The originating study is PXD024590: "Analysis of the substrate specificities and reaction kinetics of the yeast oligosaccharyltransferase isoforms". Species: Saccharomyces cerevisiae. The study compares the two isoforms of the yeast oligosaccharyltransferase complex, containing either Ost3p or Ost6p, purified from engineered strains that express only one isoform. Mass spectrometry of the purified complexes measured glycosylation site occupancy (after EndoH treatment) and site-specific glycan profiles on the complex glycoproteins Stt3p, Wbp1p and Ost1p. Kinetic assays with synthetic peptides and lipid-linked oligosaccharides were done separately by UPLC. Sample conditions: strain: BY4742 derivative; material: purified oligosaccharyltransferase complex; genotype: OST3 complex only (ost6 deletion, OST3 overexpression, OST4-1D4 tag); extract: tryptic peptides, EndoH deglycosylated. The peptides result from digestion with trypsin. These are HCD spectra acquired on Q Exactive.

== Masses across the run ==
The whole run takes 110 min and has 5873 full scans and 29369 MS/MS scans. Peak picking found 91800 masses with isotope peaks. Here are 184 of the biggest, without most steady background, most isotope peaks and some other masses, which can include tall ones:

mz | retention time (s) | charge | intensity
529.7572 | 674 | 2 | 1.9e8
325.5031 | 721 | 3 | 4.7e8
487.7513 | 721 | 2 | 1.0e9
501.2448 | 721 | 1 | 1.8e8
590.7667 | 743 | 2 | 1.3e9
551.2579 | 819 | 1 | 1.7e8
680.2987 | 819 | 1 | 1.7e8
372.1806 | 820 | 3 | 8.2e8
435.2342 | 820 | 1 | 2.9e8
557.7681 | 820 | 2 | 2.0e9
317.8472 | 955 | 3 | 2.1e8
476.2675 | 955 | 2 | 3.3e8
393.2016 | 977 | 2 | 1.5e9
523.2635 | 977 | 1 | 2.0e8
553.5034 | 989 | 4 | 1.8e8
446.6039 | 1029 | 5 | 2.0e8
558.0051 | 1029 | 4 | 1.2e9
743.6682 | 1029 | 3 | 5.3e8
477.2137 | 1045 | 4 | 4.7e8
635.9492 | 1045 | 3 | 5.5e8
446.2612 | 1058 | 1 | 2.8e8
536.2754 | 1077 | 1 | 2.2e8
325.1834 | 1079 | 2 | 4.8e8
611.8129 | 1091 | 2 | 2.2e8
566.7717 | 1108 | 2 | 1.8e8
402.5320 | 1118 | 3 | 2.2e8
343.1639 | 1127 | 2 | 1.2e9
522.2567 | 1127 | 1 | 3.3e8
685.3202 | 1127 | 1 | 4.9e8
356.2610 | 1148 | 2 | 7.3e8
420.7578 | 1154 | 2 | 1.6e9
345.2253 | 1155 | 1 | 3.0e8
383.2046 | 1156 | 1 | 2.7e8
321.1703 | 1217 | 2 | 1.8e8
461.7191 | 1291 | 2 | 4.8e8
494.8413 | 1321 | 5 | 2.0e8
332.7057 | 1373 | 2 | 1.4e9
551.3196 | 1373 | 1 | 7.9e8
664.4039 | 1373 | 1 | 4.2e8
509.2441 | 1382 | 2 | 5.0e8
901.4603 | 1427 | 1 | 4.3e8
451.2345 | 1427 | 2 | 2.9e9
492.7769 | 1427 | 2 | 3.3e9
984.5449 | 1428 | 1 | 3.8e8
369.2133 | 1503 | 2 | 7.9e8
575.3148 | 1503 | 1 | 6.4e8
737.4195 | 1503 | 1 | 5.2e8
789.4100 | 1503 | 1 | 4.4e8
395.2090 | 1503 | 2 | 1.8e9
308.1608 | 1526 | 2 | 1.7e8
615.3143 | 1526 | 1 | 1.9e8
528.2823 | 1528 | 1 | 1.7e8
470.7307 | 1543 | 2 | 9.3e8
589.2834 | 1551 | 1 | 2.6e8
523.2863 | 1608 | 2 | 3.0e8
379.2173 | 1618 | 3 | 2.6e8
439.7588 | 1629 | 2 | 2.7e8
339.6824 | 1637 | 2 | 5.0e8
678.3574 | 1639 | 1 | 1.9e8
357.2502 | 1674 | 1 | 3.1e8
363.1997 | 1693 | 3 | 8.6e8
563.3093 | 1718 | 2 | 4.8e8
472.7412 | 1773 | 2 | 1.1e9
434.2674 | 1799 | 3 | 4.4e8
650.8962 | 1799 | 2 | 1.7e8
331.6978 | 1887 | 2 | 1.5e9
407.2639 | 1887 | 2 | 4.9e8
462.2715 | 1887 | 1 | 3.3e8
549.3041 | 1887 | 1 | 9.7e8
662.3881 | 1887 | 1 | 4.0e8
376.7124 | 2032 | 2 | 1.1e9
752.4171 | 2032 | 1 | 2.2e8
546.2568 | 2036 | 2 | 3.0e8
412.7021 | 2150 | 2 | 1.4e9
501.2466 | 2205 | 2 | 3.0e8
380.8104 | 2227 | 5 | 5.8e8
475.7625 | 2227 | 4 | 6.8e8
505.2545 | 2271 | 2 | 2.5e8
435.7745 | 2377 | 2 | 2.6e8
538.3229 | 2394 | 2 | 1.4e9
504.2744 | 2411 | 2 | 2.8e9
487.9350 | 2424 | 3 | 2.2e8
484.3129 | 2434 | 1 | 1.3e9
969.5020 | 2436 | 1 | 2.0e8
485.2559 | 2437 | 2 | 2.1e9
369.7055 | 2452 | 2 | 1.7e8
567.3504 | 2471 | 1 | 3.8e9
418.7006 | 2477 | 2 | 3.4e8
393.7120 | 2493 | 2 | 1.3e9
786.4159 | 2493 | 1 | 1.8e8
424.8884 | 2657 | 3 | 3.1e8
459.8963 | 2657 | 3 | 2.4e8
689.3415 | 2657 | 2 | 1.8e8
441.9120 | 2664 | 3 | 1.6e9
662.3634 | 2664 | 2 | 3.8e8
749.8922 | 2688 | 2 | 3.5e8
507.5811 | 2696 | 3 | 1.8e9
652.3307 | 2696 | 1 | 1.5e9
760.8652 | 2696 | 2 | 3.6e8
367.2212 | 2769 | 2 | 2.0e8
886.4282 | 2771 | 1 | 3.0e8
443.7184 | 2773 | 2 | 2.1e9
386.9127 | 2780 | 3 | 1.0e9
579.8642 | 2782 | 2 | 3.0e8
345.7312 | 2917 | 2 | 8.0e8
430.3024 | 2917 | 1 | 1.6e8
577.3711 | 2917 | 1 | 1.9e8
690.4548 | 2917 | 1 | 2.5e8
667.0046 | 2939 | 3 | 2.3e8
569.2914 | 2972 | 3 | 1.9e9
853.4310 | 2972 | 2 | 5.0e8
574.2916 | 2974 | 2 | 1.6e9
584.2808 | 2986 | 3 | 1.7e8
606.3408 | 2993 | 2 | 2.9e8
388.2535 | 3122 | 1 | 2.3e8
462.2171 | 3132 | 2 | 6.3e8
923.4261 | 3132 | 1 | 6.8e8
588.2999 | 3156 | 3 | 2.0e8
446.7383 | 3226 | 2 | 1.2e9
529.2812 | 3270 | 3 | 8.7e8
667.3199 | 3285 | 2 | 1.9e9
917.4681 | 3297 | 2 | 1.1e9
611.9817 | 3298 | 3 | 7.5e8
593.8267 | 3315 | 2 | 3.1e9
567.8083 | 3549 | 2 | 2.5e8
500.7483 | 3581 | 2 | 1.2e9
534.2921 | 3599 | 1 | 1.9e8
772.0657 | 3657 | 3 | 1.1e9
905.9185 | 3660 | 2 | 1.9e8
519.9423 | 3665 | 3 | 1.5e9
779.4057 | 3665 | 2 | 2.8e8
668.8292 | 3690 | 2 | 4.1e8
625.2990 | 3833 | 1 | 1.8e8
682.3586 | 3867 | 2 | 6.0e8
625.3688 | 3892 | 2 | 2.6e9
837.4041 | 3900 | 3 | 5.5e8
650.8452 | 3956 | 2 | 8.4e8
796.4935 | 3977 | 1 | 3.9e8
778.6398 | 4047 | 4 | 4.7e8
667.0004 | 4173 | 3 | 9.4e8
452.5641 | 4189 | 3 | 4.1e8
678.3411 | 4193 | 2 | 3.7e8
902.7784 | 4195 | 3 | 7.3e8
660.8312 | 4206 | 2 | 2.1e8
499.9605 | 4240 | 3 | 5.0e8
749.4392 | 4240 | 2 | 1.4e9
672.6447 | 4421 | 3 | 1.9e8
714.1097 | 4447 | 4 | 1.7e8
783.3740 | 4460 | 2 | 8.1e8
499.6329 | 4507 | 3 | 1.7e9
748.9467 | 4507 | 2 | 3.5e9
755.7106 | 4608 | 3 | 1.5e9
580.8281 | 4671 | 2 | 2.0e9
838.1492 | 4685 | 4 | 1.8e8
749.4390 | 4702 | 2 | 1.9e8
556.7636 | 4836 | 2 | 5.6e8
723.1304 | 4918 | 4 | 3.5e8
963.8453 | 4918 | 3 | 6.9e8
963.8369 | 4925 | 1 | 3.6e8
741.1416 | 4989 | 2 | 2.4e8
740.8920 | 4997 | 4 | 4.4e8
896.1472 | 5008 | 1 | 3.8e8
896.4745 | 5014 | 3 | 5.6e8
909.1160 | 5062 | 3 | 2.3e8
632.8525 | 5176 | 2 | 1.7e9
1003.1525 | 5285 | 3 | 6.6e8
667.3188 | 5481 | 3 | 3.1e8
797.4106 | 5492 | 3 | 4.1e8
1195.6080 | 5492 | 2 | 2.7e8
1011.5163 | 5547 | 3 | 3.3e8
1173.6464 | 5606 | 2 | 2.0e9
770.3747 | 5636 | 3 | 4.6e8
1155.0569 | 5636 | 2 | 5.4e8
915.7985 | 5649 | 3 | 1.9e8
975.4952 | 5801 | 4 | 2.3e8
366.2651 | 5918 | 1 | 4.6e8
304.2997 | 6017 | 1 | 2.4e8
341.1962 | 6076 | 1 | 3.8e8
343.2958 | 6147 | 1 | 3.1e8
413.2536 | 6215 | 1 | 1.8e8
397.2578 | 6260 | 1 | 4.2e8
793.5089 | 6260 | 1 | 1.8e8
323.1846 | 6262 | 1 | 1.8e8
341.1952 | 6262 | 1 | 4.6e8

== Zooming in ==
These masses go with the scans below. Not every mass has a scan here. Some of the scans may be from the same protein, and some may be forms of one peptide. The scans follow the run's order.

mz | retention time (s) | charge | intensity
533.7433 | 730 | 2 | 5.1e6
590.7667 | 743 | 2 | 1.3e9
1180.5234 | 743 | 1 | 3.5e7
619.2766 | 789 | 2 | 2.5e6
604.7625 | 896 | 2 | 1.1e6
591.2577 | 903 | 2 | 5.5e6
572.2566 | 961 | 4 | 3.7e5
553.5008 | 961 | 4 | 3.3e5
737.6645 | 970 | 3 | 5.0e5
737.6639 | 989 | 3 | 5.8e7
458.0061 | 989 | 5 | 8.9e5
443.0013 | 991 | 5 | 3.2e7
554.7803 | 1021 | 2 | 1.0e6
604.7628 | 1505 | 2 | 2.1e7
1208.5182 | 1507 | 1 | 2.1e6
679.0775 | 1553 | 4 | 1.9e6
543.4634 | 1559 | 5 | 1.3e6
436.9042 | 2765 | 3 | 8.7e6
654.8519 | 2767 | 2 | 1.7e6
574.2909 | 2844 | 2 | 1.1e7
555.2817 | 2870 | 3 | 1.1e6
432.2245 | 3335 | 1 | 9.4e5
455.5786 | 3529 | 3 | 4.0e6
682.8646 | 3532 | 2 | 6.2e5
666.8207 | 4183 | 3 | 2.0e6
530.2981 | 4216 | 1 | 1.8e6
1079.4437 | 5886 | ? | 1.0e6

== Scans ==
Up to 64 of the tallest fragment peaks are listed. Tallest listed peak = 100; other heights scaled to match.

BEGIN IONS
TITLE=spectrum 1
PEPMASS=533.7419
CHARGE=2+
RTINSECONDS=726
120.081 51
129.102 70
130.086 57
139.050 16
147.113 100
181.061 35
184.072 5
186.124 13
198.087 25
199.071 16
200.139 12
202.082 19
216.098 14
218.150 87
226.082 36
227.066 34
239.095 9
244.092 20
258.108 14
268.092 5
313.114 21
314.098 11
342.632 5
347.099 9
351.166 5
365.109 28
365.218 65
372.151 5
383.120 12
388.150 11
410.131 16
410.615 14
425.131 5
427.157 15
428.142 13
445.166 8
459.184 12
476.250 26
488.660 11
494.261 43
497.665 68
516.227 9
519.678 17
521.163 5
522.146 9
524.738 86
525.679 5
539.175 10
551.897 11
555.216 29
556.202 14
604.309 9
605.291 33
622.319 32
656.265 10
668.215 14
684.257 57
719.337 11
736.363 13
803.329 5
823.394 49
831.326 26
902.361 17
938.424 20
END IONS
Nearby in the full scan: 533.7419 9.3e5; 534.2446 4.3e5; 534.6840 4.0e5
Assignment: QDSNQEFAK
How sure: 99%
Annotation: 120.081 -> Imm-F, 129.102 -> y1-18, 130.086 -> y1-17, 147.113 -> y1, 184.072 -> SN-18 internal, 200.139 -> y2-18, 202.082 -> SN internal, 216.098 -> a2, 218.150 -> y2, 226.082 -> b2-18, 227.066 -> b2-17, 244.092 -> b2, 258.108 -> QE internal, 313.114 -> b3-18, 314.098 -> b3-17, 365.218 -> y3, 372.151 -> NQE internal, 427.157 -> b4-18, 428.142 -> b4-17, 445.166 -> b4, 459.184 -> SNQE internal, 476.250 -> y4-18, 494.261 -> y4, 524.738 -> prec-18^2, 555.216 -> b5-18, 556.202 -> b5-17, 604.309 -> y5-18, 605.291 -> y5-17, 622.319 -> y5, 684.257 -> b6-18, 719.337 -> y6-17, 736.363 -> y6, 823.394 -> y7, 831.326 -> b7-18, 902.361 -> b8-18, 938.424 -> y8

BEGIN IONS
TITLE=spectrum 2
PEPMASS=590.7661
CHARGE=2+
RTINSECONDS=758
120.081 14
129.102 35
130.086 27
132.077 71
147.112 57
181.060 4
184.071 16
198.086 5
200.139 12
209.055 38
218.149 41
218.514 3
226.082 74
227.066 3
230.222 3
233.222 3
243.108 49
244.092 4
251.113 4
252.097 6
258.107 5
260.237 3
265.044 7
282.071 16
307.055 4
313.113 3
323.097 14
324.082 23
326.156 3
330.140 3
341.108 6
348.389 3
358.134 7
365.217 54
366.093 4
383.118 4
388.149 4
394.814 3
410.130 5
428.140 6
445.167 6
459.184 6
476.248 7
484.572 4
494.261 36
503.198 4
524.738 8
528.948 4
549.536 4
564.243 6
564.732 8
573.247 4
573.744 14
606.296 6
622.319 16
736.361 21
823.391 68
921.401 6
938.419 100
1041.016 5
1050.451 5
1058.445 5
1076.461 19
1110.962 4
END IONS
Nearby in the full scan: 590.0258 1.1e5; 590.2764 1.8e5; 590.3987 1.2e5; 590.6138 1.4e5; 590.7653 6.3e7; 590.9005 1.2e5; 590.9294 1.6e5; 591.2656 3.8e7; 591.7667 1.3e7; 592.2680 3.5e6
Against scan 1, the neutral mass is about 114.05 Da heavier. Shared peaks include that scan's y1, y2, y3, y4, y5, y6, y7 and y8. Moved by the same mass: that scan's b2 to 358.134 (b3 here).
Assignment: NQDSNQEFAK
How sure: 99%
Annotation: 120.081 -> Imm-F, 129.102 -> y1-18, 130.086 -> y1-17, 147.112 -> y1, 200.139 -> y2-18, 218.149 -> y2, 226.082 -> b2-17, 243.108 -> b2, 244.092 -> QD internal, 258.107 -> QE internal, 330.140 -> a3, 341.108 -> b3-17, 358.134 -> b3, 365.217 -> y3, 428.140 -> b4-17, 445.167 -> b4, 459.184 -> SNQE internal, 476.248 -> y4-18, 494.261 -> y4, 524.738 -> y9-18^2, 622.319 -> y5, 736.361 -> y6, 823.391 -> y7, 921.401 -> y8-17, 938.419 -> y8

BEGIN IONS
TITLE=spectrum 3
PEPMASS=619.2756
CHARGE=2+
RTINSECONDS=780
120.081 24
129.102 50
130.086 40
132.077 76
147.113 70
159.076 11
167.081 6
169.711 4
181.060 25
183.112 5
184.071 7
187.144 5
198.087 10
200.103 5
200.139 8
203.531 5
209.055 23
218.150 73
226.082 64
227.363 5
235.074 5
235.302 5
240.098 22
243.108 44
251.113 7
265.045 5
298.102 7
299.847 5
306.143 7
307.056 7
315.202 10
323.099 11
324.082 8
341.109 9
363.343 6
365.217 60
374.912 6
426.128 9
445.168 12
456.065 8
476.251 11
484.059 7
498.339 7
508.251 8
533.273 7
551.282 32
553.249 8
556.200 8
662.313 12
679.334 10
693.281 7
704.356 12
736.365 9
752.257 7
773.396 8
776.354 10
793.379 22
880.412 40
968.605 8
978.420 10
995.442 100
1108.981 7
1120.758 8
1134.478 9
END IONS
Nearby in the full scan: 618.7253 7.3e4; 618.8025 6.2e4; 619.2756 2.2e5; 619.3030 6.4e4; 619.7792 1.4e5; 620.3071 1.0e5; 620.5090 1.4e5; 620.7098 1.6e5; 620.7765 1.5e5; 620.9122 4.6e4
Compared with scan 2, this peptide measures about 57.02 Da heavier. Shared peaks include that scan's b2, b4, y1, y2 and y3. Shifted by that mass: scan 2's y4 to 551.282, y5 to 679.334, y6 to 793.379, y7 to 880.412, y8 to 995.442.
Assignment: NQDSNQE(cam)FAK
How sure: 90%
Annotation: 120.081 -> Imm-F, 129.102 -> y1-18, 130.086 -> y1-17, 147.113 -> y1, 200.139 -> y2-18, 218.150 -> y2, 226.082 -> b2-17, 243.108 -> b2, 341.109 -> b3-17, 365.217 -> y3, 445.168 -> b4, 533.273 -> y4-18, 551.282 -> y4, 553.249 -> y9-18^2, 662.313 -> y5-17, 679.334 -> y5, 776.354 -> y6-17, 793.379 -> y6, 880.412 -> y7, 978.420 -> y8-17, 995.442 -> y8

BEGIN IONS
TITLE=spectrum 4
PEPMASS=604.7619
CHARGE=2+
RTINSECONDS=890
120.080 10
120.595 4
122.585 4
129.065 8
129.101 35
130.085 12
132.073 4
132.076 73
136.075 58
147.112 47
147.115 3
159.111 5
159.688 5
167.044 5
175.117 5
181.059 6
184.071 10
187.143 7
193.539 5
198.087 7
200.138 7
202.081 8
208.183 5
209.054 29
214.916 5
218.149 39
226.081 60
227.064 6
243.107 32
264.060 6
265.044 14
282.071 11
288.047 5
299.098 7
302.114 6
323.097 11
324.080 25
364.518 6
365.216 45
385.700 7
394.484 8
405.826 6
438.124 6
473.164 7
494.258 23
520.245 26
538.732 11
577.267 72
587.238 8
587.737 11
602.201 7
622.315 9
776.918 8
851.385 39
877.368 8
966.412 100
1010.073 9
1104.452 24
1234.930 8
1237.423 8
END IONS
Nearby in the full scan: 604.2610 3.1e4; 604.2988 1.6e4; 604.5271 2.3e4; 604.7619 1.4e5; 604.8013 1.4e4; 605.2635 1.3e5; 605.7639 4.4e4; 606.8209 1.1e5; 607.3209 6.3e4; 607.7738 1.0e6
Compared with scan 2, this peptide measures about 27.99 Da heavier. The peaks in common include that scan's b2, y1, y2, y3, y4 and y5. Shifted by that mass: that scan's b4 to 473.164, y7 to 851.385, y8 to 966.412.
Assignment: NQDS(fo)NQEFAK
How sure: 90%
Annotation: 120.080 -> Imm-F, 129.101 -> y1-18, 130.085 -> y1-17, 147.112 -> y1, 200.138 -> y2-18, 218.149 -> y2, 226.081 -> b2-17, 243.107 -> b2, 365.216 -> y3, 473.164 -> b4, 494.258 -> y4, 538.732 -> y9-18^2, 622.315 -> y5, 851.385 -> y7, 966.412 -> y8

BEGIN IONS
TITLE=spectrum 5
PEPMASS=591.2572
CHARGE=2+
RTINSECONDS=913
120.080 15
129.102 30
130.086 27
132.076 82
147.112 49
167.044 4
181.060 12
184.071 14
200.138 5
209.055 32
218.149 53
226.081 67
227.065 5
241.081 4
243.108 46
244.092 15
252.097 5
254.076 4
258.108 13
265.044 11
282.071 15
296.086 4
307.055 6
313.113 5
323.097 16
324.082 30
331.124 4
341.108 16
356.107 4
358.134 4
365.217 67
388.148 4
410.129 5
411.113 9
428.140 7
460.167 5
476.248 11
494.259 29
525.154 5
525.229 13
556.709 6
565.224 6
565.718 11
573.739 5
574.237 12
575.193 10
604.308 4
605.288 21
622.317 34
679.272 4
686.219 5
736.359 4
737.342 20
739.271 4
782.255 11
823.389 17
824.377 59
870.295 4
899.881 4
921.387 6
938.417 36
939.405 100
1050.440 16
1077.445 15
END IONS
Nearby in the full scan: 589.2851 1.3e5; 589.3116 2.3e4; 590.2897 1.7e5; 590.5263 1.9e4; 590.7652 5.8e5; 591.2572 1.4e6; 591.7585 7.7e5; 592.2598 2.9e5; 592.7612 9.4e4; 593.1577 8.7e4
Relative to scan 2, the neutral mass is about 0.98 Da heavier. Shared peaks include scan 2's b2, b3, y1, y2, y3, y4 and y5. Shifted by that mass: that scan's y6 to 737.342, y7 to 824.377, y8 to 939.405.
Assignment: NQDSN(deam)QEFAK
How sure: 95%
Annotation: 120.080 -> Imm-F, 129.102 -> y1-18, 130.086 -> y1-17, 147.112 -> y1, 200.138 -> y2-18, 218.149 -> y2, 226.081 -> b2-17, 243.108 -> b2, 244.092 -> QD internal, 258.108 -> QE internal, 313.113 -> QDS-18 internal, 331.124 -> QDS internal, 341.108 -> b3-17, 358.134 -> b3, 365.217 -> y3, 428.140 -> b4-17, 460.167 -> SN(deam)QE internal, 476.248 -> y4-18, 494.259 -> y4, 525.229 -> y9-18^2, 604.308 -> y5-18, 605.288 -> y5-17, 622.317 -> y5, 737.342 -> y6, 824.377 -> y7, 921.387 -> y8-18, 939.405 -> y8, 1050.440 -> y9-17

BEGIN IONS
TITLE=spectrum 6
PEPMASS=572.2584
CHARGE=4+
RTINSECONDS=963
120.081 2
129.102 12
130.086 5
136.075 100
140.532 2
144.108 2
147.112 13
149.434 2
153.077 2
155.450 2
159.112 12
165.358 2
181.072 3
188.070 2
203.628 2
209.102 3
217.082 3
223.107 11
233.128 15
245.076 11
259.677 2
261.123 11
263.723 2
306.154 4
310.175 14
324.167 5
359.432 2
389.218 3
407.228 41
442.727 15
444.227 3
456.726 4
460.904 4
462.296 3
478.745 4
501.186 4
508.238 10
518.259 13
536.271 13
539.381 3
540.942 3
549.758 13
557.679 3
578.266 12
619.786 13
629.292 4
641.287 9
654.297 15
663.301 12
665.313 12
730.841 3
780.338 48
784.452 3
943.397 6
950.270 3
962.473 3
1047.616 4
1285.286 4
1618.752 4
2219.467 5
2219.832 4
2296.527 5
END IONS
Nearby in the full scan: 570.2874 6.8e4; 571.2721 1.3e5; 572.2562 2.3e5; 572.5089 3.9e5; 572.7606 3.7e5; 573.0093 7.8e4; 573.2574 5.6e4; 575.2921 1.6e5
Assignment: SVHAVH(cam)SHADGTSYDEEPYK
How sure: 35%
Runners-up: SVHAVHSH(cam)ADGTSYDEEPYK 35%
Annotation for the leading candidate: 129.102 -> y1-18, 130.086 -> y1-17, 136.075 -> Imm-Y, 147.112 -> y1, 159.112 -> a2, 209.102 -> HA internal, 217.082 -> DE-28 internal, 233.128 -> PY-28 internal, 245.076 -> DE internal, 261.123 -> PY internal, 306.154 -> b3-18, 310.175 -> y2, 324.167 -> b3, 389.218 -> y3-18, 407.228 -> y3, 456.726 -> b8^2, 518.259 -> y4-18, 536.271 -> y4, 549.758 -> b10^2, 578.266 -> b11^2, 619.786 -> b12-18^2, 663.301 -> b13-18^2, 665.313 -> y5, 780.338 -> y6, 943.397 -> y7

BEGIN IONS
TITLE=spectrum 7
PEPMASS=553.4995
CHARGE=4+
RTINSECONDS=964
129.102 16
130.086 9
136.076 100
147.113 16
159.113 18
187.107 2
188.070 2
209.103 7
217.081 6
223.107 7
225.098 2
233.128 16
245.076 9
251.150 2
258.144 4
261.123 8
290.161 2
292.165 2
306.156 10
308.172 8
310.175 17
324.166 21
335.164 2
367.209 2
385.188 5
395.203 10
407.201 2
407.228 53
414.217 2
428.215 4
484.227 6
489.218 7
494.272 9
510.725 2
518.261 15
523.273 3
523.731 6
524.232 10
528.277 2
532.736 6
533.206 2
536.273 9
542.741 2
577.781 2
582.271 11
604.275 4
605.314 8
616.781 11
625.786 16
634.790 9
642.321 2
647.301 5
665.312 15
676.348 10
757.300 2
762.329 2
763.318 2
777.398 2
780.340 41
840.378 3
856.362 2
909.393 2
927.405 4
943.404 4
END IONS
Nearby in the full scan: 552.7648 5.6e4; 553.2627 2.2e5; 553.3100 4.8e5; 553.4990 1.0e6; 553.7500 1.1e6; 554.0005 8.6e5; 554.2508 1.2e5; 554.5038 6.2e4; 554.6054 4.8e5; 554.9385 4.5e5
Assignment: SVHAVHSHAD(-h2o)GTSYDEEPYK
How sure: 65%
Runners-up: SVHAVHSHADGT(-h2o)SYDEEPYK 10%; SVHAVHSHADGTS(-h2o)YDEEPYK 10%
Annotation for the leading candidate: 129.102 -> y1-18, 130.086 -> y1-17, 136.076 -> Imm-Y, 147.113 -> y1, 159.113 -> a2, 187.107 -> b2, 209.103 -> HA internal, 217.081 -> DE-28 internal, 225.098 -> HS internal, 233.128 -> PY-28 internal, 245.076 -> DE internal, 261.123 -> PY internal, 292.165 -> y2-18, 306.156 -> b3-18, 308.172 -> VHA internal, 310.175 -> y2, 324.166 -> b3, 367.209 -> a4, 395.203 -> b4, 407.228 -> y3, 428.215 -> b8^2, 494.272 -> b5, 518.261 -> y4-18, 536.273 -> y4, 582.271 -> b12-18^2, 625.786 -> b13-18^2, 634.790 -> b13^2, 647.301 -> y5-18, 665.312 -> y5, 762.329 -> y6-18, 763.318 -> y6-17, 780.340 -> y6, 943.404 -> y7

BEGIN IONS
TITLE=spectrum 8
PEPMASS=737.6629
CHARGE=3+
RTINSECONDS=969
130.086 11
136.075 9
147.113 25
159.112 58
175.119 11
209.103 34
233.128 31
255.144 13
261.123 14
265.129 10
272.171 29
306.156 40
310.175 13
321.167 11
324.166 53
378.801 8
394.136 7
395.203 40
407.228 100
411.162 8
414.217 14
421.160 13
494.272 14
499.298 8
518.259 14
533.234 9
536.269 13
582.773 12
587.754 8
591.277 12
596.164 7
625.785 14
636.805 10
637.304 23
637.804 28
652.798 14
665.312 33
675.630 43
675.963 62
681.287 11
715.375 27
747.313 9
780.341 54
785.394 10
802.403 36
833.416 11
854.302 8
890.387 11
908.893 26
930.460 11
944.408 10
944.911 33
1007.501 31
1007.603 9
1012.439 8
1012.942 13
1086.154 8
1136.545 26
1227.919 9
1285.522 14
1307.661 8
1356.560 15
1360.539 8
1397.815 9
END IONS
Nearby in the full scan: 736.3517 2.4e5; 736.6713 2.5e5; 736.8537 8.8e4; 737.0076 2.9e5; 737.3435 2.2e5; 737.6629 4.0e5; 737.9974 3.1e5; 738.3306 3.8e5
Assignment: SVHAVHSHAD(-h2o)GTSYDEEPYK
How sure: 70%
Runners-up: SVHAVHSHADGT(-h2o)SYDEEPYK 15%
Annotation for the leading candidate: 130.086 -> y1-17, 136.075 -> Imm-Y, 147.113 -> y1, 159.112 -> a2, 209.103 -> HA internal, 233.128 -> PY-28 internal, 261.123 -> PY internal, 306.156 -> b3-18, 310.175 -> y2, 324.166 -> b3, 395.203 -> b4, 407.228 -> y3, 494.272 -> b5, 518.259 -> y4-18, 536.269 -> y4, 591.277 -> b12^2, 625.785 -> b13-18^2, 665.312 -> y5, 675.630 -> y18^3, 675.963 -> y18^3 M+1, 747.313 -> y13^2, 780.341 -> y6, 908.893 -> y16^2, 944.408 -> y17^2, 1012.942 -> y18^2, 1285.522 -> y11, 1356.560 -> y12

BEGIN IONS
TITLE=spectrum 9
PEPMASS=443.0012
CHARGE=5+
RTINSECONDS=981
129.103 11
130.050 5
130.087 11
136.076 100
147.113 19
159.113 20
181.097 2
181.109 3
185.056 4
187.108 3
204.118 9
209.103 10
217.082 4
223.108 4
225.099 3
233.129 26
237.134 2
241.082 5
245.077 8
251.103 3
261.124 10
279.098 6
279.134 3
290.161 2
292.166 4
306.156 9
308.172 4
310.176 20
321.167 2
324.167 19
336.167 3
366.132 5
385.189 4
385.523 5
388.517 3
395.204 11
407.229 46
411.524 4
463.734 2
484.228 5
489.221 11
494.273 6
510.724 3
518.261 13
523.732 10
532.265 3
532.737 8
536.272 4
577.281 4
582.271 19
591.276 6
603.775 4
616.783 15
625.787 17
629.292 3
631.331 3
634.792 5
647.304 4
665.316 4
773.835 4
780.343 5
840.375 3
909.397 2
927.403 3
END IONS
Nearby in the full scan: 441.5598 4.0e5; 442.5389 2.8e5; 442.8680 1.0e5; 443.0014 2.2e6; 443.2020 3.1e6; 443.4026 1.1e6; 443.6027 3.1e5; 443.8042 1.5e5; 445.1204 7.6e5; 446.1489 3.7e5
Assignment: SVHAVHSHAD(-h2o)GTSYDEEPYK
How sure: 70%
Runners-up: SVHAVHSHADGT(-h2o)SYDEEPYK 15%
Annotation for the leading candidate: 129.103 -> y1-18, 130.087 -> y1-17, 136.076 -> Imm-Y, 147.113 -> y1, 159.113 -> a2, 181.109 -> HA-28 internal, 187.108 -> b2, 204.118 -> y3^2, 209.103 -> HA internal, 217.082 -> DE-28 internal, 223.108 -> SY-28 internal, 225.099 -> HS internal, 233.129 -> PY-28 internal, 237.134 -> VH internal, 245.077 -> DE internal, 251.103 -> SY internal, 261.124 -> PY internal, 279.098 -> YD internal, 292.166 -> y2-18, 306.156 -> b3-18, 308.172 -> VHA internal, 310.176 -> y2, 324.167 -> b3, 366.132 -> SYD internal, 395.204 -> b4, 407.229 -> y3, 463.734 -> b9^2, 494.273 -> b5, 518.261 -> y4-18, 536.272 -> y4, 582.271 -> b12-18^2, 591.276 -> b12^2, 625.787 -> b13-18^2, 631.331 -> b6, 634.792 -> b13^2, 647.304 -> y5-18, 665.316 -> y5, 773.835 -> b15^2, 780.343 -> y6

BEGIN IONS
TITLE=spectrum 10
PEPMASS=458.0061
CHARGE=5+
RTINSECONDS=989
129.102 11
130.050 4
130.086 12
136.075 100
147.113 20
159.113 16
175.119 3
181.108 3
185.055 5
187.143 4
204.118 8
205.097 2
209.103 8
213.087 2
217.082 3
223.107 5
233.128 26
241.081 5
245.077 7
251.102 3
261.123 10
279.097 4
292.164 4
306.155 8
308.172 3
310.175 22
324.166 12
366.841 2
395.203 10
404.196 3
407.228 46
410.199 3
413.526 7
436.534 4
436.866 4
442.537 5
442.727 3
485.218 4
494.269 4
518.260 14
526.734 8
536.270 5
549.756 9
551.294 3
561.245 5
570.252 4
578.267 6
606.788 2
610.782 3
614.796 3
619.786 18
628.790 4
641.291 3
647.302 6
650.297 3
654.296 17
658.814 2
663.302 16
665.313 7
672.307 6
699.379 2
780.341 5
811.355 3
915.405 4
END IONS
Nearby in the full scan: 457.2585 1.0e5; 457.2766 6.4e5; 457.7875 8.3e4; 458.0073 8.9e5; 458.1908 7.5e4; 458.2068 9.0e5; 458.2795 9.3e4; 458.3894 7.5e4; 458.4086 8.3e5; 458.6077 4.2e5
Assignment: SVHAVH(cam)SHADGTSYDEEPYK
How sure: 35%
Runners-up: SVHAVHSH(cam)ADGTSYDEEPYK 35%; SVHAVHSHAD(cam)GTSYDEEPYK 5%
Annotation for the leading candidate: 129.102 -> y1-18, 130.086 -> y1-17, 136.075 -> Imm-Y, 147.113 -> y1, 159.113 -> a2, 181.108 -> HA-28 internal, 204.118 -> y3^2, 209.103 -> HA internal, 217.082 -> DE-28 internal, 223.107 -> SY-28 internal, 233.128 -> PY-28 internal, 245.077 -> DE internal, 251.102 -> SY internal, 261.123 -> PY internal, 279.097 -> YD internal, 292.164 -> y2-18, 306.155 -> b3-18, 308.172 -> VHA internal, 310.175 -> y2, 324.166 -> b3, 366.841 -> b10^3, 395.203 -> b4, 407.228 -> y3, 494.269 -> b5, 518.260 -> y4-18, 536.270 -> y4, 549.756 -> b10^2, 578.267 -> b11^2, 619.786 -> b12-18^2, 628.790 -> b12^2, 647.302 -> y5-18, 663.302 -> b13-18^2, 665.313 -> y5, 672.307 -> b13^2, 780.341 -> y6, 811.355 -> b15^2

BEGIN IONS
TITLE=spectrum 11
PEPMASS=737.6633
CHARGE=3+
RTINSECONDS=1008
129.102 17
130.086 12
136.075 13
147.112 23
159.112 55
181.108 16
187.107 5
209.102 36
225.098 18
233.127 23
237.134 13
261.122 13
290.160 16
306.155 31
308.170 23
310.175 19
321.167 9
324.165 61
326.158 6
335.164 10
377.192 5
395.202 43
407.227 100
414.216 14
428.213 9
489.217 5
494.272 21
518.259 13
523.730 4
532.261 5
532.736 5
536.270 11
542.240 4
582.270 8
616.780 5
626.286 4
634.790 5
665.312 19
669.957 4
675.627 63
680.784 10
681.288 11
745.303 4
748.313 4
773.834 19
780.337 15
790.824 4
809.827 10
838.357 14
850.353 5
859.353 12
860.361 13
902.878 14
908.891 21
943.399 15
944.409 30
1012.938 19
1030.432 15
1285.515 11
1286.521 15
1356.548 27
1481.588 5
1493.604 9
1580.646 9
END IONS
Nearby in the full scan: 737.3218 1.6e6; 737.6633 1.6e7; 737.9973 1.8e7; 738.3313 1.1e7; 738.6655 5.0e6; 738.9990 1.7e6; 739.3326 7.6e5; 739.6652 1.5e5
Assignment: SVHAVHSHAD(-h2o)GTSYDEEPYK
How sure: 75%
Runners-up: SVHAVHSHADGT(-h2o)SYDEEPYK 15%
Annotation for the leading candidate: 129.102 -> y1-18, 130.086 -> y1-17, 136.075 -> Imm-Y, 147.112 -> y1, 159.112 -> a2, 181.108 -> HA-28 internal, 187.107 -> b2, 209.102 -> HA internal, 225.098 -> HS internal, 233.127 -> PY-28 internal, 237.134 -> VH internal, 261.122 -> PY internal, 306.155 -> b3-18, 308.170 -> VHA internal, 310.175 -> y2, 324.165 -> b3, 377.192 -> b4-18, 395.202 -> b4, 407.227 -> y3, 428.213 -> b8^2, 494.272 -> b5, 518.259 -> y4-18, 536.270 -> y4, 582.270 -> b12-18^2, 634.790 -> b13^2, 665.312 -> y5, 675.627 -> y18^3, 773.834 -> b15^2, 780.337 -> y6, 790.824 -> y14^2, 838.357 -> b16^2, 850.353 -> y15-18^2, 859.353 -> y15^2, 902.878 -> b17^2, 908.891 -> y16^2, 943.399 -> y7, 944.409 -> y17^2, 1012.938 -> y18^2, 1030.432 -> y8, 1285.515 -> y11, 1286.521 -> y11 M+1, 1356.548 -> y12, 1493.604 -> y13, 1580.646 -> y14

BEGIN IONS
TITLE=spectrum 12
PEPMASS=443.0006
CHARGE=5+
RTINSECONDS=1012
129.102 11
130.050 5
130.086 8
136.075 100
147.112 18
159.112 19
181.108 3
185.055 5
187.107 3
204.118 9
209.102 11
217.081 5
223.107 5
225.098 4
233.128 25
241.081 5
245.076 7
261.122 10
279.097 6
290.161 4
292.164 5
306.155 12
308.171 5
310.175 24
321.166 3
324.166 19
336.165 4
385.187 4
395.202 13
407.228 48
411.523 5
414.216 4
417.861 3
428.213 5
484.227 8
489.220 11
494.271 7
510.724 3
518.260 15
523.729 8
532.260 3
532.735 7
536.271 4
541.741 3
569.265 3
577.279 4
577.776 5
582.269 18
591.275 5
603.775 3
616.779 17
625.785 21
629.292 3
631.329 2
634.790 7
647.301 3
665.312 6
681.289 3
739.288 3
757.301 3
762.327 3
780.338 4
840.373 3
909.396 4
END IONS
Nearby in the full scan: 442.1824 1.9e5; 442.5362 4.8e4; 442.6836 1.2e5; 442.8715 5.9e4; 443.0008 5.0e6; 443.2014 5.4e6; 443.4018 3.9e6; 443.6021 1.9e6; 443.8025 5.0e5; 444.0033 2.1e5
Assignment: SVHAVHSHAD(-h2o)GTSYDEEPYK
How sure: 70%
Runners-up: SVHAVHSHADGT(-h2o)SYDEEPYK 15%
Annotation for the leading candidate: 129.102 -> y1-18, 130.086 -> y1-17, 136.075 -> Imm-Y, 147.112 -> y1, 159.112 -> a2, 181.108 -> HA-28 internal, 187.107 -> b2, 204.118 -> y3^2, 209.102 -> HA internal, 217.081 -> DE-28 internal, 225.098 -> HS internal, 233.128 -> PY-28 internal, 245.076 -> DE internal, 261.122 -> PY internal, 279.097 -> YD internal, 292.164 -> y2-18, 306.155 -> b3-18, 308.171 -> VHA internal, 310.175 -> y2, 324.166 -> b3, 395.202 -> b4, 407.228 -> y3, 428.213 -> b8^2, 494.271 -> b5, 518.260 -> y4-18, 536.271 -> y4, 582.269 -> b12-18^2, 591.275 -> b12^2, 625.785 -> b13-18^2, 631.329 -> b6, 634.790 -> b13^2, 647.301 -> y5-18, 665.312 -> y5, 762.327 -> y6-18, 780.338 -> y6

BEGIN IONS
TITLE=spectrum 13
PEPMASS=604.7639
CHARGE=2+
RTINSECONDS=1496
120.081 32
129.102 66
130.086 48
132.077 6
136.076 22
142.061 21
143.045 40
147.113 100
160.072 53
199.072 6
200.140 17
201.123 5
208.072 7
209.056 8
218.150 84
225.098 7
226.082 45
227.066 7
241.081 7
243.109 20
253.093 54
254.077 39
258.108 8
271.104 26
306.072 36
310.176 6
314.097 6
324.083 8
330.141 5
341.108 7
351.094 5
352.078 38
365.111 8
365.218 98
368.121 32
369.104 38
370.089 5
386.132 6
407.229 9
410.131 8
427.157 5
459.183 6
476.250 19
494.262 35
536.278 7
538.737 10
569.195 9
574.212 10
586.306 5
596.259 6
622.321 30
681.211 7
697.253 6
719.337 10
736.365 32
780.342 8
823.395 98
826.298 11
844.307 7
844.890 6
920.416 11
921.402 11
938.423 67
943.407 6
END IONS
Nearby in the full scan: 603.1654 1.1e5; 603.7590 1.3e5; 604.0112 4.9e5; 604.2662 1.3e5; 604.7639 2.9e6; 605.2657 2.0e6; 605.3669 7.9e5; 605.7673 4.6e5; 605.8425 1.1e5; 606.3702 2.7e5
The same precursor as scan 4, but 10 min later. A modification may sit on another residue here, which would move the fragments between the two sites. Recurring here: scan 4's y1, y2, y3, y4 and y5.
Assignment: (fo)-NQDSNQEFAK
How sure: 85%
Annotation: 120.081 -> Imm-F, 129.102 -> y1-18, 130.086 -> y1-17, 143.045 -> b1, 147.113 -> y1, 200.140 -> y2-18, 201.123 -> y2-17, 218.150 -> y2, 243.109 -> a2, 253.093 -> b2-18, 254.077 -> b2-17, 258.108 -> QE internal, 271.104 -> b2, 330.141 -> SNQ internal, 365.218 -> y3, 368.121 -> b3-18, 369.104 -> b3-17, 386.132 -> b3, 459.183 -> SNQE internal, 476.250 -> y4-18, 494.262 -> y4, 569.195 -> b5-18, 622.321 -> y5, 697.253 -> b6-18, 719.337 -> y6-17, 736.365 -> y6, 823.395 -> y7, 826.298 -> b7-18, 844.307 -> b7, 920.416 -> y8-18, 921.402 -> y8-17, 938.423 -> y8

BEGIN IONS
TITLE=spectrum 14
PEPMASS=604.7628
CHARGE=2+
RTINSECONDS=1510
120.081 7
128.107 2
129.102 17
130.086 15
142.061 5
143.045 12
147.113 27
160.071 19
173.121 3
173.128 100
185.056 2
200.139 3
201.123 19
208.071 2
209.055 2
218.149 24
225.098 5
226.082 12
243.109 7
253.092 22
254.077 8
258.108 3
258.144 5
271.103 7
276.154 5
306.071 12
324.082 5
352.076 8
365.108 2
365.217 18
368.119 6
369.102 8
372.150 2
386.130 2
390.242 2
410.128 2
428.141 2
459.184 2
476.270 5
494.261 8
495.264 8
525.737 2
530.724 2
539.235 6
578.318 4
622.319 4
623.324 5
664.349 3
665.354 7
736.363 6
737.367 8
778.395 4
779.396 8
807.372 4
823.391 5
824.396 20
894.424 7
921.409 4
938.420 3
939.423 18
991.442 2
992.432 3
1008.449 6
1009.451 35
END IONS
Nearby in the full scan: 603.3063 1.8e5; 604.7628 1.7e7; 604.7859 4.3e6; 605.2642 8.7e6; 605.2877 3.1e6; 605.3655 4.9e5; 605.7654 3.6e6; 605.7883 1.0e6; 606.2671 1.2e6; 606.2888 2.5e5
Same precursor as scan 4, but 10 min later. A modification may sit on another residue here, which would move the fragments between the two sites. Shared peaks include scan 4's y1, y2, y3, y4 and y5.
Assignment: (fo)-NQDSNQEFAK
How sure: 85%
Annotation: 120.081 -> Imm-F, 129.102 -> y1-18, 130.086 -> y1-17, 143.045 -> b1, 147.113 -> y1, 200.139 -> y2-18, 201.123 -> y2-17, 218.149 -> y2, 243.109 -> a2, 253.092 -> b2-18, 254.077 -> b2-17, 271.103 -> b2, 365.217 -> y3, 368.119 -> b3-18, 369.102 -> b3-17, 372.150 -> NQE internal, 386.130 -> b3, 459.184 -> SNQE internal, 494.261 -> y4, 622.319 -> y5, 736.363 -> y6, 823.391 -> y7, 938.420 -> y8

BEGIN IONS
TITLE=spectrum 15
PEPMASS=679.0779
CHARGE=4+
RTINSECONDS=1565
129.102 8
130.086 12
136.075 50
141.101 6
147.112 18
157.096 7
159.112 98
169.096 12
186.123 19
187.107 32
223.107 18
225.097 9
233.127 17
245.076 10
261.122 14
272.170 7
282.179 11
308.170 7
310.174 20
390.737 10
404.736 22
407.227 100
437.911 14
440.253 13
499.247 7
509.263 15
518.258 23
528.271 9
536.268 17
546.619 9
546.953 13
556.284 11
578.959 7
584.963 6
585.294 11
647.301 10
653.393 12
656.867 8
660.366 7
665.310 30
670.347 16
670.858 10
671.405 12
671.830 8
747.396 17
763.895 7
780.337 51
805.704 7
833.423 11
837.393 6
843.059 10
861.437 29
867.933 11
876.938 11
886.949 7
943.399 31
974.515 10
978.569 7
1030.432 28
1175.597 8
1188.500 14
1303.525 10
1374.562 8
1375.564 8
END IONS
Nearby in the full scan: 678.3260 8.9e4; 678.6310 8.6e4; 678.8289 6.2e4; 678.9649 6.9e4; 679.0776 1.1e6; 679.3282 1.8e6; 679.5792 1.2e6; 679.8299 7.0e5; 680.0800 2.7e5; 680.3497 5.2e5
Assignment: SVIK(cam)SVHAVHSHADGTSYDEEPYK
How sure: 70%
Annotation: 129.102 -> y1-18, 130.086 -> y1-17, 136.075 -> Imm-Y, 147.112 -> y1, 159.112 -> a2, 169.096 -> b2-18, 187.107 -> b2, 225.097 -> HS internal, 233.127 -> PY-28 internal, 245.076 -> DE internal, 261.122 -> PY internal, 282.179 -> b3-18, 308.170 -> VHA internal, 310.174 -> y2, 404.736 -> b7^2, 407.227 -> y3, 440.253 -> b8^2, 509.263 -> b14^3, 518.258 -> y4-18, 528.271 -> b15^3, 536.268 -> y4, 647.301 -> y5-18, 653.393 -> b6-18, 665.310 -> y5, 671.405 -> b6, 780.337 -> y6, 833.423 -> b16-18^2, 843.059 -> y22^3, 876.938 -> b17-18^2, 943.399 -> y7, 978.569 -> b9, 1030.432 -> y8, 1188.500 -> y10, 1303.525 -> y11, 1374.562 -> y12, 1375.564 -> y12 M+1

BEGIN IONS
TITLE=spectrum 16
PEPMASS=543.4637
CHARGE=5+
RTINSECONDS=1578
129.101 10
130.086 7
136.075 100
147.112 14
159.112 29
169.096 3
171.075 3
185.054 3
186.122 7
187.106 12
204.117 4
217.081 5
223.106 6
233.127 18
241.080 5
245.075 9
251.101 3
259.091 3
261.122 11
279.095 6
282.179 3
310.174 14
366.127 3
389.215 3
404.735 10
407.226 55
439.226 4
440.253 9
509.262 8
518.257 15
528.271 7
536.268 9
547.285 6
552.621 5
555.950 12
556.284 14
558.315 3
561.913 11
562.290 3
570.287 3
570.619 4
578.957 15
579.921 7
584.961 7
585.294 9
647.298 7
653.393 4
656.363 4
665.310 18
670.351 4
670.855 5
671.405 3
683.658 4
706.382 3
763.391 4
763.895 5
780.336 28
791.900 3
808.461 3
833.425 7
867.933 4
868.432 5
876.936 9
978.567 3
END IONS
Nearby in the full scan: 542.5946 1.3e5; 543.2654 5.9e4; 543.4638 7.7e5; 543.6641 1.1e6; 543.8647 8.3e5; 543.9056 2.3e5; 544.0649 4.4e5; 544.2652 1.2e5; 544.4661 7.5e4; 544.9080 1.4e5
Assignment: SVIK(cam)SVHAVHSHADGTSYDEEPYK
How sure: 70%
Annotation: 129.101 -> y1-18, 130.086 -> y1-17, 136.075 -> Imm-Y, 147.112 -> y1, 159.112 -> a2, 169.096 -> b2-18, 187.106 -> b2, 204.117 -> y3^2, 217.081 -> DE-28 internal, 223.106 -> SY-28 internal, 233.127 -> PY-28 internal, 241.080 -> EE-18 internal, 245.075 -> DE internal, 251.101 -> SY internal, 259.091 -> EE internal, 261.122 -> PY internal, 279.095 -> YD internal, 282.179 -> b3-18, 310.174 -> y2, 366.127 -> SYD internal, 389.215 -> y3-18, 404.735 -> b7^2, 407.226 -> y3, 440.253 -> b8^2, 509.262 -> b14^3, 518.257 -> y4-18, 528.271 -> b15^3, 536.268 -> y4, 558.315 -> b10^2, 647.298 -> y5-18, 653.393 -> b6-18, 665.310 -> y5, 671.405 -> b6, 683.658 -> b19^3, 763.391 -> b14^2, 763.895 -> b14^2 M+1, 780.336 -> y6, 791.900 -> b15^2, 808.461 -> b7, 833.425 -> b16-18^2, 876.936 -> b17-18^2, 978.567 -> b9

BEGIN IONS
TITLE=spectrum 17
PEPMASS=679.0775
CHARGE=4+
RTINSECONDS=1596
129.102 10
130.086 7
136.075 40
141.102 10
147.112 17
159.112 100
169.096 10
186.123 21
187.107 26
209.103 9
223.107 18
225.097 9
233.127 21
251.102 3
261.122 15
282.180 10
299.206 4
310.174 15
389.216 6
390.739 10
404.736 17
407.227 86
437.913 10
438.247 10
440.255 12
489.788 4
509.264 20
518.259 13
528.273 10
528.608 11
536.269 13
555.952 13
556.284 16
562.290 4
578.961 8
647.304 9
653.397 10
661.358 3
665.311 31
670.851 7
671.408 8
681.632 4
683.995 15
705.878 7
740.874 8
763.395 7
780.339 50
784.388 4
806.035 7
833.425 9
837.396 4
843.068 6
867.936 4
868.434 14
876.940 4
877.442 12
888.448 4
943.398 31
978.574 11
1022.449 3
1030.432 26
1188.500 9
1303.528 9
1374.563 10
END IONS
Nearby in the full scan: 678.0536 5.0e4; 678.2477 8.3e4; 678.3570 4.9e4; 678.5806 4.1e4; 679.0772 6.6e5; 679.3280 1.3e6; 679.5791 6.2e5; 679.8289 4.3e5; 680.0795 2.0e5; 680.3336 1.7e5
Assignment: SVIK(cam)SVHAVHSHADGTSYDEEPYK
How sure: 70%
Annotation: 129.102 -> y1-18, 130.086 -> y1-17, 136.075 -> Imm-Y, 147.112 -> y1, 159.112 -> a2, 169.096 -> b2-18, 187.107 -> b2, 209.103 -> HA internal, 223.107 -> SY-28 internal, 225.097 -> HS internal, 233.127 -> PY-28 internal, 251.102 -> SY internal, 261.122 -> PY internal, 282.180 -> b3-18, 299.206 -> IK(cam) internal, 310.174 -> y2, 389.216 -> y3-18, 404.736 -> b7^2, 407.227 -> y3, 440.255 -> b8^2, 489.788 -> b9^2, 509.264 -> b14^3, 518.259 -> y4-18, 528.273 -> b15^3, 528.608 -> b15^3 M+1, 536.269 -> y4, 647.304 -> y5-18, 653.397 -> b6-18, 661.358 -> b12-18^2, 665.311 -> y5, 671.408 -> b6, 681.632 -> y18^3, 705.878 -> b13^2, 763.395 -> b14^2, 780.339 -> y6, 833.425 -> b16-18^2, 843.068 -> y22^3, 876.940 -> b17-18^2, 943.398 -> y7, 978.574 -> b9, 1030.432 -> y8, 1188.500 -> y10, 1303.528 -> y11, 1374.563 -> y12

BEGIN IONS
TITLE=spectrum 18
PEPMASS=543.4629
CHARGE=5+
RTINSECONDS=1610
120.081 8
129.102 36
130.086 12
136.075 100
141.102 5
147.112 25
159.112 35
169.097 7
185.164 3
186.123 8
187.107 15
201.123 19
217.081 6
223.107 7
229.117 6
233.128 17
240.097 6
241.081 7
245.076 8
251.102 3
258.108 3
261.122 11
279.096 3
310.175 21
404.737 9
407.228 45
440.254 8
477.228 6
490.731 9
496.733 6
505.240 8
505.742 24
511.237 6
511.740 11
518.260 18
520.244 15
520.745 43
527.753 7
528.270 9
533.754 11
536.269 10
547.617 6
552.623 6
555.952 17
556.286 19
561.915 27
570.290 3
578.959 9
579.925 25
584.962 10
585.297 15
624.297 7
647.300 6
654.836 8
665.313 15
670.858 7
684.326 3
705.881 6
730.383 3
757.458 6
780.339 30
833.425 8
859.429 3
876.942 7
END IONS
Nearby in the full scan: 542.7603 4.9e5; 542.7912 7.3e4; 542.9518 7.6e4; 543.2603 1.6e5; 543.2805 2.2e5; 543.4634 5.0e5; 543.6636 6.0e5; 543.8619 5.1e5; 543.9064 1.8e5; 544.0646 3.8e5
Assignment: SVIKSVH(cam)AVHSHADGTSYDEEPYK
How sure: 20%
Runners-up: SVIK(cam)SVHAVHSHADGTSYDEEPYK 15%
Annotation for the leading candidate: 129.102 -> y1-18, 130.086 -> y1-17, 136.075 -> Imm-Y, 147.112 -> y1, 159.112 -> a2, 169.097 -> b2-18, 187.107 -> b2, 217.081 -> DE-28 internal, 223.107 -> SY-28 internal, 233.128 -> PY-28 internal, 245.076 -> DE internal, 251.102 -> SY internal, 261.122 -> PY internal, 279.096 -> YD internal, 310.175 -> y2, 404.737 -> b7^2, 407.228 -> y3, 440.254 -> b8^2, 518.260 -> y4-18, 528.270 -> b15^3, 536.269 -> y4, 647.300 -> y5-18, 665.313 -> y5, 705.881 -> b13^2, 780.339 -> y6, 833.425 -> b16-18^2, 876.942 -> b17-18^2

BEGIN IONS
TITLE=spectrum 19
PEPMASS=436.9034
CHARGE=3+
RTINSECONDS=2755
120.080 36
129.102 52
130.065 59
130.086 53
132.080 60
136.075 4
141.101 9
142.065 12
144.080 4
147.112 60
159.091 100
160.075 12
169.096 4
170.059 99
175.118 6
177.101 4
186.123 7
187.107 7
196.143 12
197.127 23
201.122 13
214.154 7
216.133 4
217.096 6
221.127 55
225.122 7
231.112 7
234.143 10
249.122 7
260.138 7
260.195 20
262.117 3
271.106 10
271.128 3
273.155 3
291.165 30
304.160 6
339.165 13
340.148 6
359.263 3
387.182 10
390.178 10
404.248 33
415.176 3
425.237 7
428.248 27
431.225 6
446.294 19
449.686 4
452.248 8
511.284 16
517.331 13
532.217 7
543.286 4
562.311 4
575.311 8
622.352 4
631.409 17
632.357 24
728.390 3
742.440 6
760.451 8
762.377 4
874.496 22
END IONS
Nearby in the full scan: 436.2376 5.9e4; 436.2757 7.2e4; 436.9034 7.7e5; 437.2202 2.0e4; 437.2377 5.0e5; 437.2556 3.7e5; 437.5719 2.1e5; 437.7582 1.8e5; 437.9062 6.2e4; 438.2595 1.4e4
Assignment: WTFNEK(cam)SVIK
How sure: 75%
Annotation: 120.080 -> Imm-F, 129.102 -> y1-18, 130.086 -> y1-17, 147.112 -> y1, 159.091 -> Imm-W, 260.138 -> a2, 260.195 -> y2, 359.263 -> y3, 431.225 -> prec-17^3, 446.294 -> y4, 511.284 -> y8^2, 532.217 -> b4-17, 631.409 -> y5, 742.440 -> y6-18, 760.451 -> y6, 874.496 -> y7

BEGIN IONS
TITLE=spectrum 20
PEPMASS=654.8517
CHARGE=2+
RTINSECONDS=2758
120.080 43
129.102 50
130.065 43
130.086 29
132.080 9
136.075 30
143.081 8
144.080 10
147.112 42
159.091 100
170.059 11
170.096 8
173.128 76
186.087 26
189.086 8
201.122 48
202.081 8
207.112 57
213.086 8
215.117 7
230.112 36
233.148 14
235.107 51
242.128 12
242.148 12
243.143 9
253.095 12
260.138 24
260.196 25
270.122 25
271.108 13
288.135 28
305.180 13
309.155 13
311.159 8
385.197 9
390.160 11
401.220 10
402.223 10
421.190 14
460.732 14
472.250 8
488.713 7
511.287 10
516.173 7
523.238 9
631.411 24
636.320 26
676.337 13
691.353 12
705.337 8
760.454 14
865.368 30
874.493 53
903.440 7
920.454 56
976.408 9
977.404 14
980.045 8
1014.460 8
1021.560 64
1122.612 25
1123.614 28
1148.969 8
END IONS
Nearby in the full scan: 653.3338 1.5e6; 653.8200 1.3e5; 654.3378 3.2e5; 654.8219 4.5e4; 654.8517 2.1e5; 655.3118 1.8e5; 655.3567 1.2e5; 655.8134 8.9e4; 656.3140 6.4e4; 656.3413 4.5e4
Assignment: WTFNEK(cam)SVIK
How sure: 70%
Annotation: 120.080 -> Imm-F, 129.102 -> y1-18, 130.086 -> y1-17, 147.112 -> y1, 159.091 -> Imm-W, 260.138 -> a2, 260.196 -> y2, 270.122 -> b2-18, 288.135 -> b2, 511.287 -> y8^2, 631.411 -> y5, 760.454 -> y6, 874.493 -> y7, 1021.560 -> y8, 1122.612 -> y9, 1123.614 -> y9 M+1

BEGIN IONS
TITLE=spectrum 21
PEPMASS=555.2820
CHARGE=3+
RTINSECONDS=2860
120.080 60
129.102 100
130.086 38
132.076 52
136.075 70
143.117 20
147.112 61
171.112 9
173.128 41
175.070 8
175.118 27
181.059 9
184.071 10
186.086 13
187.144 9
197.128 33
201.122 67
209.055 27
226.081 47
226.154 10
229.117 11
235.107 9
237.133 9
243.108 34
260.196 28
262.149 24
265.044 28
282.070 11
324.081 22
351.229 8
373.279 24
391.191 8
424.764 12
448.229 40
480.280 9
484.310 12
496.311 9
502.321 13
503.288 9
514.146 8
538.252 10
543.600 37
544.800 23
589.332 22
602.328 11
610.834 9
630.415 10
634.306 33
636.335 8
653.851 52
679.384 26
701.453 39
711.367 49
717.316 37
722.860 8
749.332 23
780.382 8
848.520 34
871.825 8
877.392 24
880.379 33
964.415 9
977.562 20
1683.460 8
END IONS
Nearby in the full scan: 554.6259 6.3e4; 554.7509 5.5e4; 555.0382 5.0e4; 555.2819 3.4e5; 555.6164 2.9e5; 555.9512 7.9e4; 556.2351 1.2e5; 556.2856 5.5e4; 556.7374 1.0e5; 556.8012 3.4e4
Compared with scan 3, the neutral mass is about 426.29 Da heavier. The peaks in common include scan 3's b2 and y1. Moved by the same mass: scan 3's y4 to 977.562 (y8 here).
Assignment: NQDSNQEFAKELLK
How sure: 99%
Annotation: 120.080 -> Imm-F, 129.102 -> y1-18, 130.086 -> y1-17, 147.112 -> y1, 187.144 -> y3^2, 226.081 -> b2-17, 243.108 -> b2, 260.196 -> y2, 351.229 -> y6^2, 373.279 -> y3, 424.764 -> y7^2, 480.280 -> y8-18^2, 484.310 -> y4-18, 502.321 -> y4, 544.800 -> y9-17^2, 630.415 -> y5, 653.851 -> y11^2, 701.453 -> y6, 711.367 -> y12^2, 848.520 -> y7, 977.562 -> y8
Likely also present: M(ox)SQDWWSR (2+, m/z 556.24): 175.118 -> y1, 262.149 -> y2, 448.229 -> y3, 634.306 -> y4, 749.332 -> y5, 877.392 -> y6

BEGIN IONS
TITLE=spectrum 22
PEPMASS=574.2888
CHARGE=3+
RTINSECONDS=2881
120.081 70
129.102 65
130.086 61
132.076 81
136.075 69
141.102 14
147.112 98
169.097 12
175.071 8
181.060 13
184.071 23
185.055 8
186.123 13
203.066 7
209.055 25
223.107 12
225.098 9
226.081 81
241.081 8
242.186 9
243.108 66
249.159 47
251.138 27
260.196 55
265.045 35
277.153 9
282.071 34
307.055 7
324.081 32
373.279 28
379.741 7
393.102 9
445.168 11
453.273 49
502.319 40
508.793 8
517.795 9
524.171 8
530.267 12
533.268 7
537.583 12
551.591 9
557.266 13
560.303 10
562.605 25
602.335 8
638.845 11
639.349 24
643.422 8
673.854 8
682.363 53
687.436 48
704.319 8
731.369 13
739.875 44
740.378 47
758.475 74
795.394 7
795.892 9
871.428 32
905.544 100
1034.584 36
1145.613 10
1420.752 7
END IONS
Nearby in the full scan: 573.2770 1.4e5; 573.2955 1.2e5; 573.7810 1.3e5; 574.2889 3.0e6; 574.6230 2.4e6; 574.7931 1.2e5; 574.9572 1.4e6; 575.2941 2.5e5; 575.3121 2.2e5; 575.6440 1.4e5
Compared with scan 21, this peptide measures about 57.02 Da heavier. Recurring here: that scan's b2, y1, y2, y3 and y4. Shifted by that mass, divided by the ion's charge: that scan's y5 to 687.436, y6 to 758.475, y6^2 to 379.741, y7 to 905.544, y7^2 to 453.273.
Assignment: NQDSNQEFAK(cam)ELLK
How sure: 90%
Annotation: 120.081 -> Imm-F, 129.102 -> y1-18, 130.086 -> y1-17, 147.112 -> y1, 175.071 -> DS-28 internal, 185.055 -> DS-18 internal, 203.066 -> DS internal, 225.098 -> b2-18, 226.081 -> b2-17, 242.186 -> y2-18, 243.108 -> b2, 260.196 -> y2, 373.279 -> y3, 379.741 -> y6^2, 445.168 -> b4, 453.273 -> y7^2, 502.319 -> y4, 508.793 -> y8-18^2, 517.795 -> y8^2, 533.268 -> EFAK(cam) internal, 638.845 -> y10^2, 673.854 -> y11-17^2, 682.363 -> y11^2, 687.436 -> y5, 739.875 -> y12^2, 740.378 -> y12^2 M+1, 758.475 -> y6, 795.394 -> y13-17^2, 795.892 -> y13-17^2 M+1, 905.544 -> y7, 1034.584 -> y8, 1145.613 -> y9-17

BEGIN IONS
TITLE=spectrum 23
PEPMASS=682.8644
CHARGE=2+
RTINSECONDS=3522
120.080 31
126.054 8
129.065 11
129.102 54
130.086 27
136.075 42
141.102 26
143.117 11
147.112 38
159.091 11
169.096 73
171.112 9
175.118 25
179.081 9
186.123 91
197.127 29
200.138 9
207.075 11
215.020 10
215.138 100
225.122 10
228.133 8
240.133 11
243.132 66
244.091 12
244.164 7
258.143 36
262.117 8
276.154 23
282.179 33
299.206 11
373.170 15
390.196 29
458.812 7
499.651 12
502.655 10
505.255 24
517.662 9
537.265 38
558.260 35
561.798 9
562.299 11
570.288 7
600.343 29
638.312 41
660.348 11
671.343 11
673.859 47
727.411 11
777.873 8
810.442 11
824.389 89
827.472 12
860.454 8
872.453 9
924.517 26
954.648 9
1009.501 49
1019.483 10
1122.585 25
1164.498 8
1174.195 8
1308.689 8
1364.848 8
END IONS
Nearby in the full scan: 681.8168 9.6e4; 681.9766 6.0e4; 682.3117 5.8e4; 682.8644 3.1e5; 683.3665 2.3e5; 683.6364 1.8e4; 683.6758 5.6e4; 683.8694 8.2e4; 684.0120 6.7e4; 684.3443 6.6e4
Assignment: ELLK(cam)WTFNEK
How sure: 90%
Annotation: 120.080 -> Imm-F, 129.102 -> y1-18, 130.086 -> y1-17, 147.112 -> y1, 159.091 -> Imm-W, 215.138 -> a2, 225.122 -> b2-18, 243.132 -> b2, 244.091 -> NE internal, 258.143 -> y2-18, 262.117 -> FN internal, 276.154 -> y2, 299.206 -> LK(cam) internal, 373.170 -> y3-17, 390.196 -> y3, 505.255 -> y7^2, 537.265 -> y4, 561.798 -> y8^2, 562.299 -> y8^2 M+1, 638.312 -> y5, 673.859 -> prec-18^2, 727.411 -> b5, 810.442 -> b6-18, 824.389 -> y6, 1009.501 -> y7, 1122.585 -> y8

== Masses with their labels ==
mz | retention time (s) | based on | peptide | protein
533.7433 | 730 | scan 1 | QDSNQEFAK | WBP1
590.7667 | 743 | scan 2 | NQDSNQEFAK | WBP1
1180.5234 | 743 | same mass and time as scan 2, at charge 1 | NQDSNQEFAK | WBP1
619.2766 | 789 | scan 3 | NQDSNQE(cam)FAK | WBP1
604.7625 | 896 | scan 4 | NQDS(fo)NQEFAK | WBP1
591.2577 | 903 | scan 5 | NQDSN(deam)QEFAK | WBP1
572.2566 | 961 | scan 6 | SVHAVH(cam)SHADGTSYDEEPYK (only a guess) | WBP1, if the peptide is right
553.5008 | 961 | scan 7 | SVHAVHSHAD(-h2o)GTSYDEEPYK (site uncertain) | WBP1
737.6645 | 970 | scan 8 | SVHAVHSHAD(-h2o)GTSYDEEPYK (site uncertain) | WBP1
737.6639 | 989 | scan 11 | SVHAVHSHAD(-h2o)GTSYDEEPYK (site uncertain) | WBP1
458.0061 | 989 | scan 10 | SVHAVH(cam)SHADGTSYDEEPYK (only a guess) | WBP1, if the peptide is right
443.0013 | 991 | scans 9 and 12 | SVHAVHSHAD(-h2o)GTSYDEEPYK (site uncertain) | WBP1
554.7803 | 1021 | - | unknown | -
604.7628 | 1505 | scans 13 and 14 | (fo)-NQDSNQEFAK | WBP1
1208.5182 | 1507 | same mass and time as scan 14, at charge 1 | (fo)-NQDSNQEFAK | WBP1
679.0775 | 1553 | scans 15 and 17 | SVIK(cam)SVHAVHSHADGTSYDEEPYK (uncertain) | WBP1, if the peptide is right
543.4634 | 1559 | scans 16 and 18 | SVIK(cam)SVHAVHSHADGTSYDEEPYK (uncertain) | WBP1, if the peptide is right
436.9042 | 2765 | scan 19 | WTFNEK(cam)SVIK (uncertain) | WBP1, if the peptide is right
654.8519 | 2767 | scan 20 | WTFNEK(cam)SVIK (uncertain) | WBP1, if the peptide is right
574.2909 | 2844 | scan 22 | NQDSNQEFAK(cam)ELLK | WBP1
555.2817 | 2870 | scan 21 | NQDSNQEFAKELLK | WBP1
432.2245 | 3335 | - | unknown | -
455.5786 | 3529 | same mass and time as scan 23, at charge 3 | ELLK(cam)WTFNEK | WBP1
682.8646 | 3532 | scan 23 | ELLK(cam)WTFNEK | WBP1
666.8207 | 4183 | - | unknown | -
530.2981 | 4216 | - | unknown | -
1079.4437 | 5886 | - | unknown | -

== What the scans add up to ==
- Scans 1, 2, 3, 4, 5, 7, 8, 9, 11, 12, 13, 14, 21, 22 and 23: 5 peptides of Dolichyl-diphosphooligosaccharide--protein glycosyltransferase subunit WBP1 (WBP1, P33767). These scans cover residues 242-261 and 266-285 of its 430 residues. Scans 6, 10, 15, 16, 17, 18, 19 and 20 may belong here too.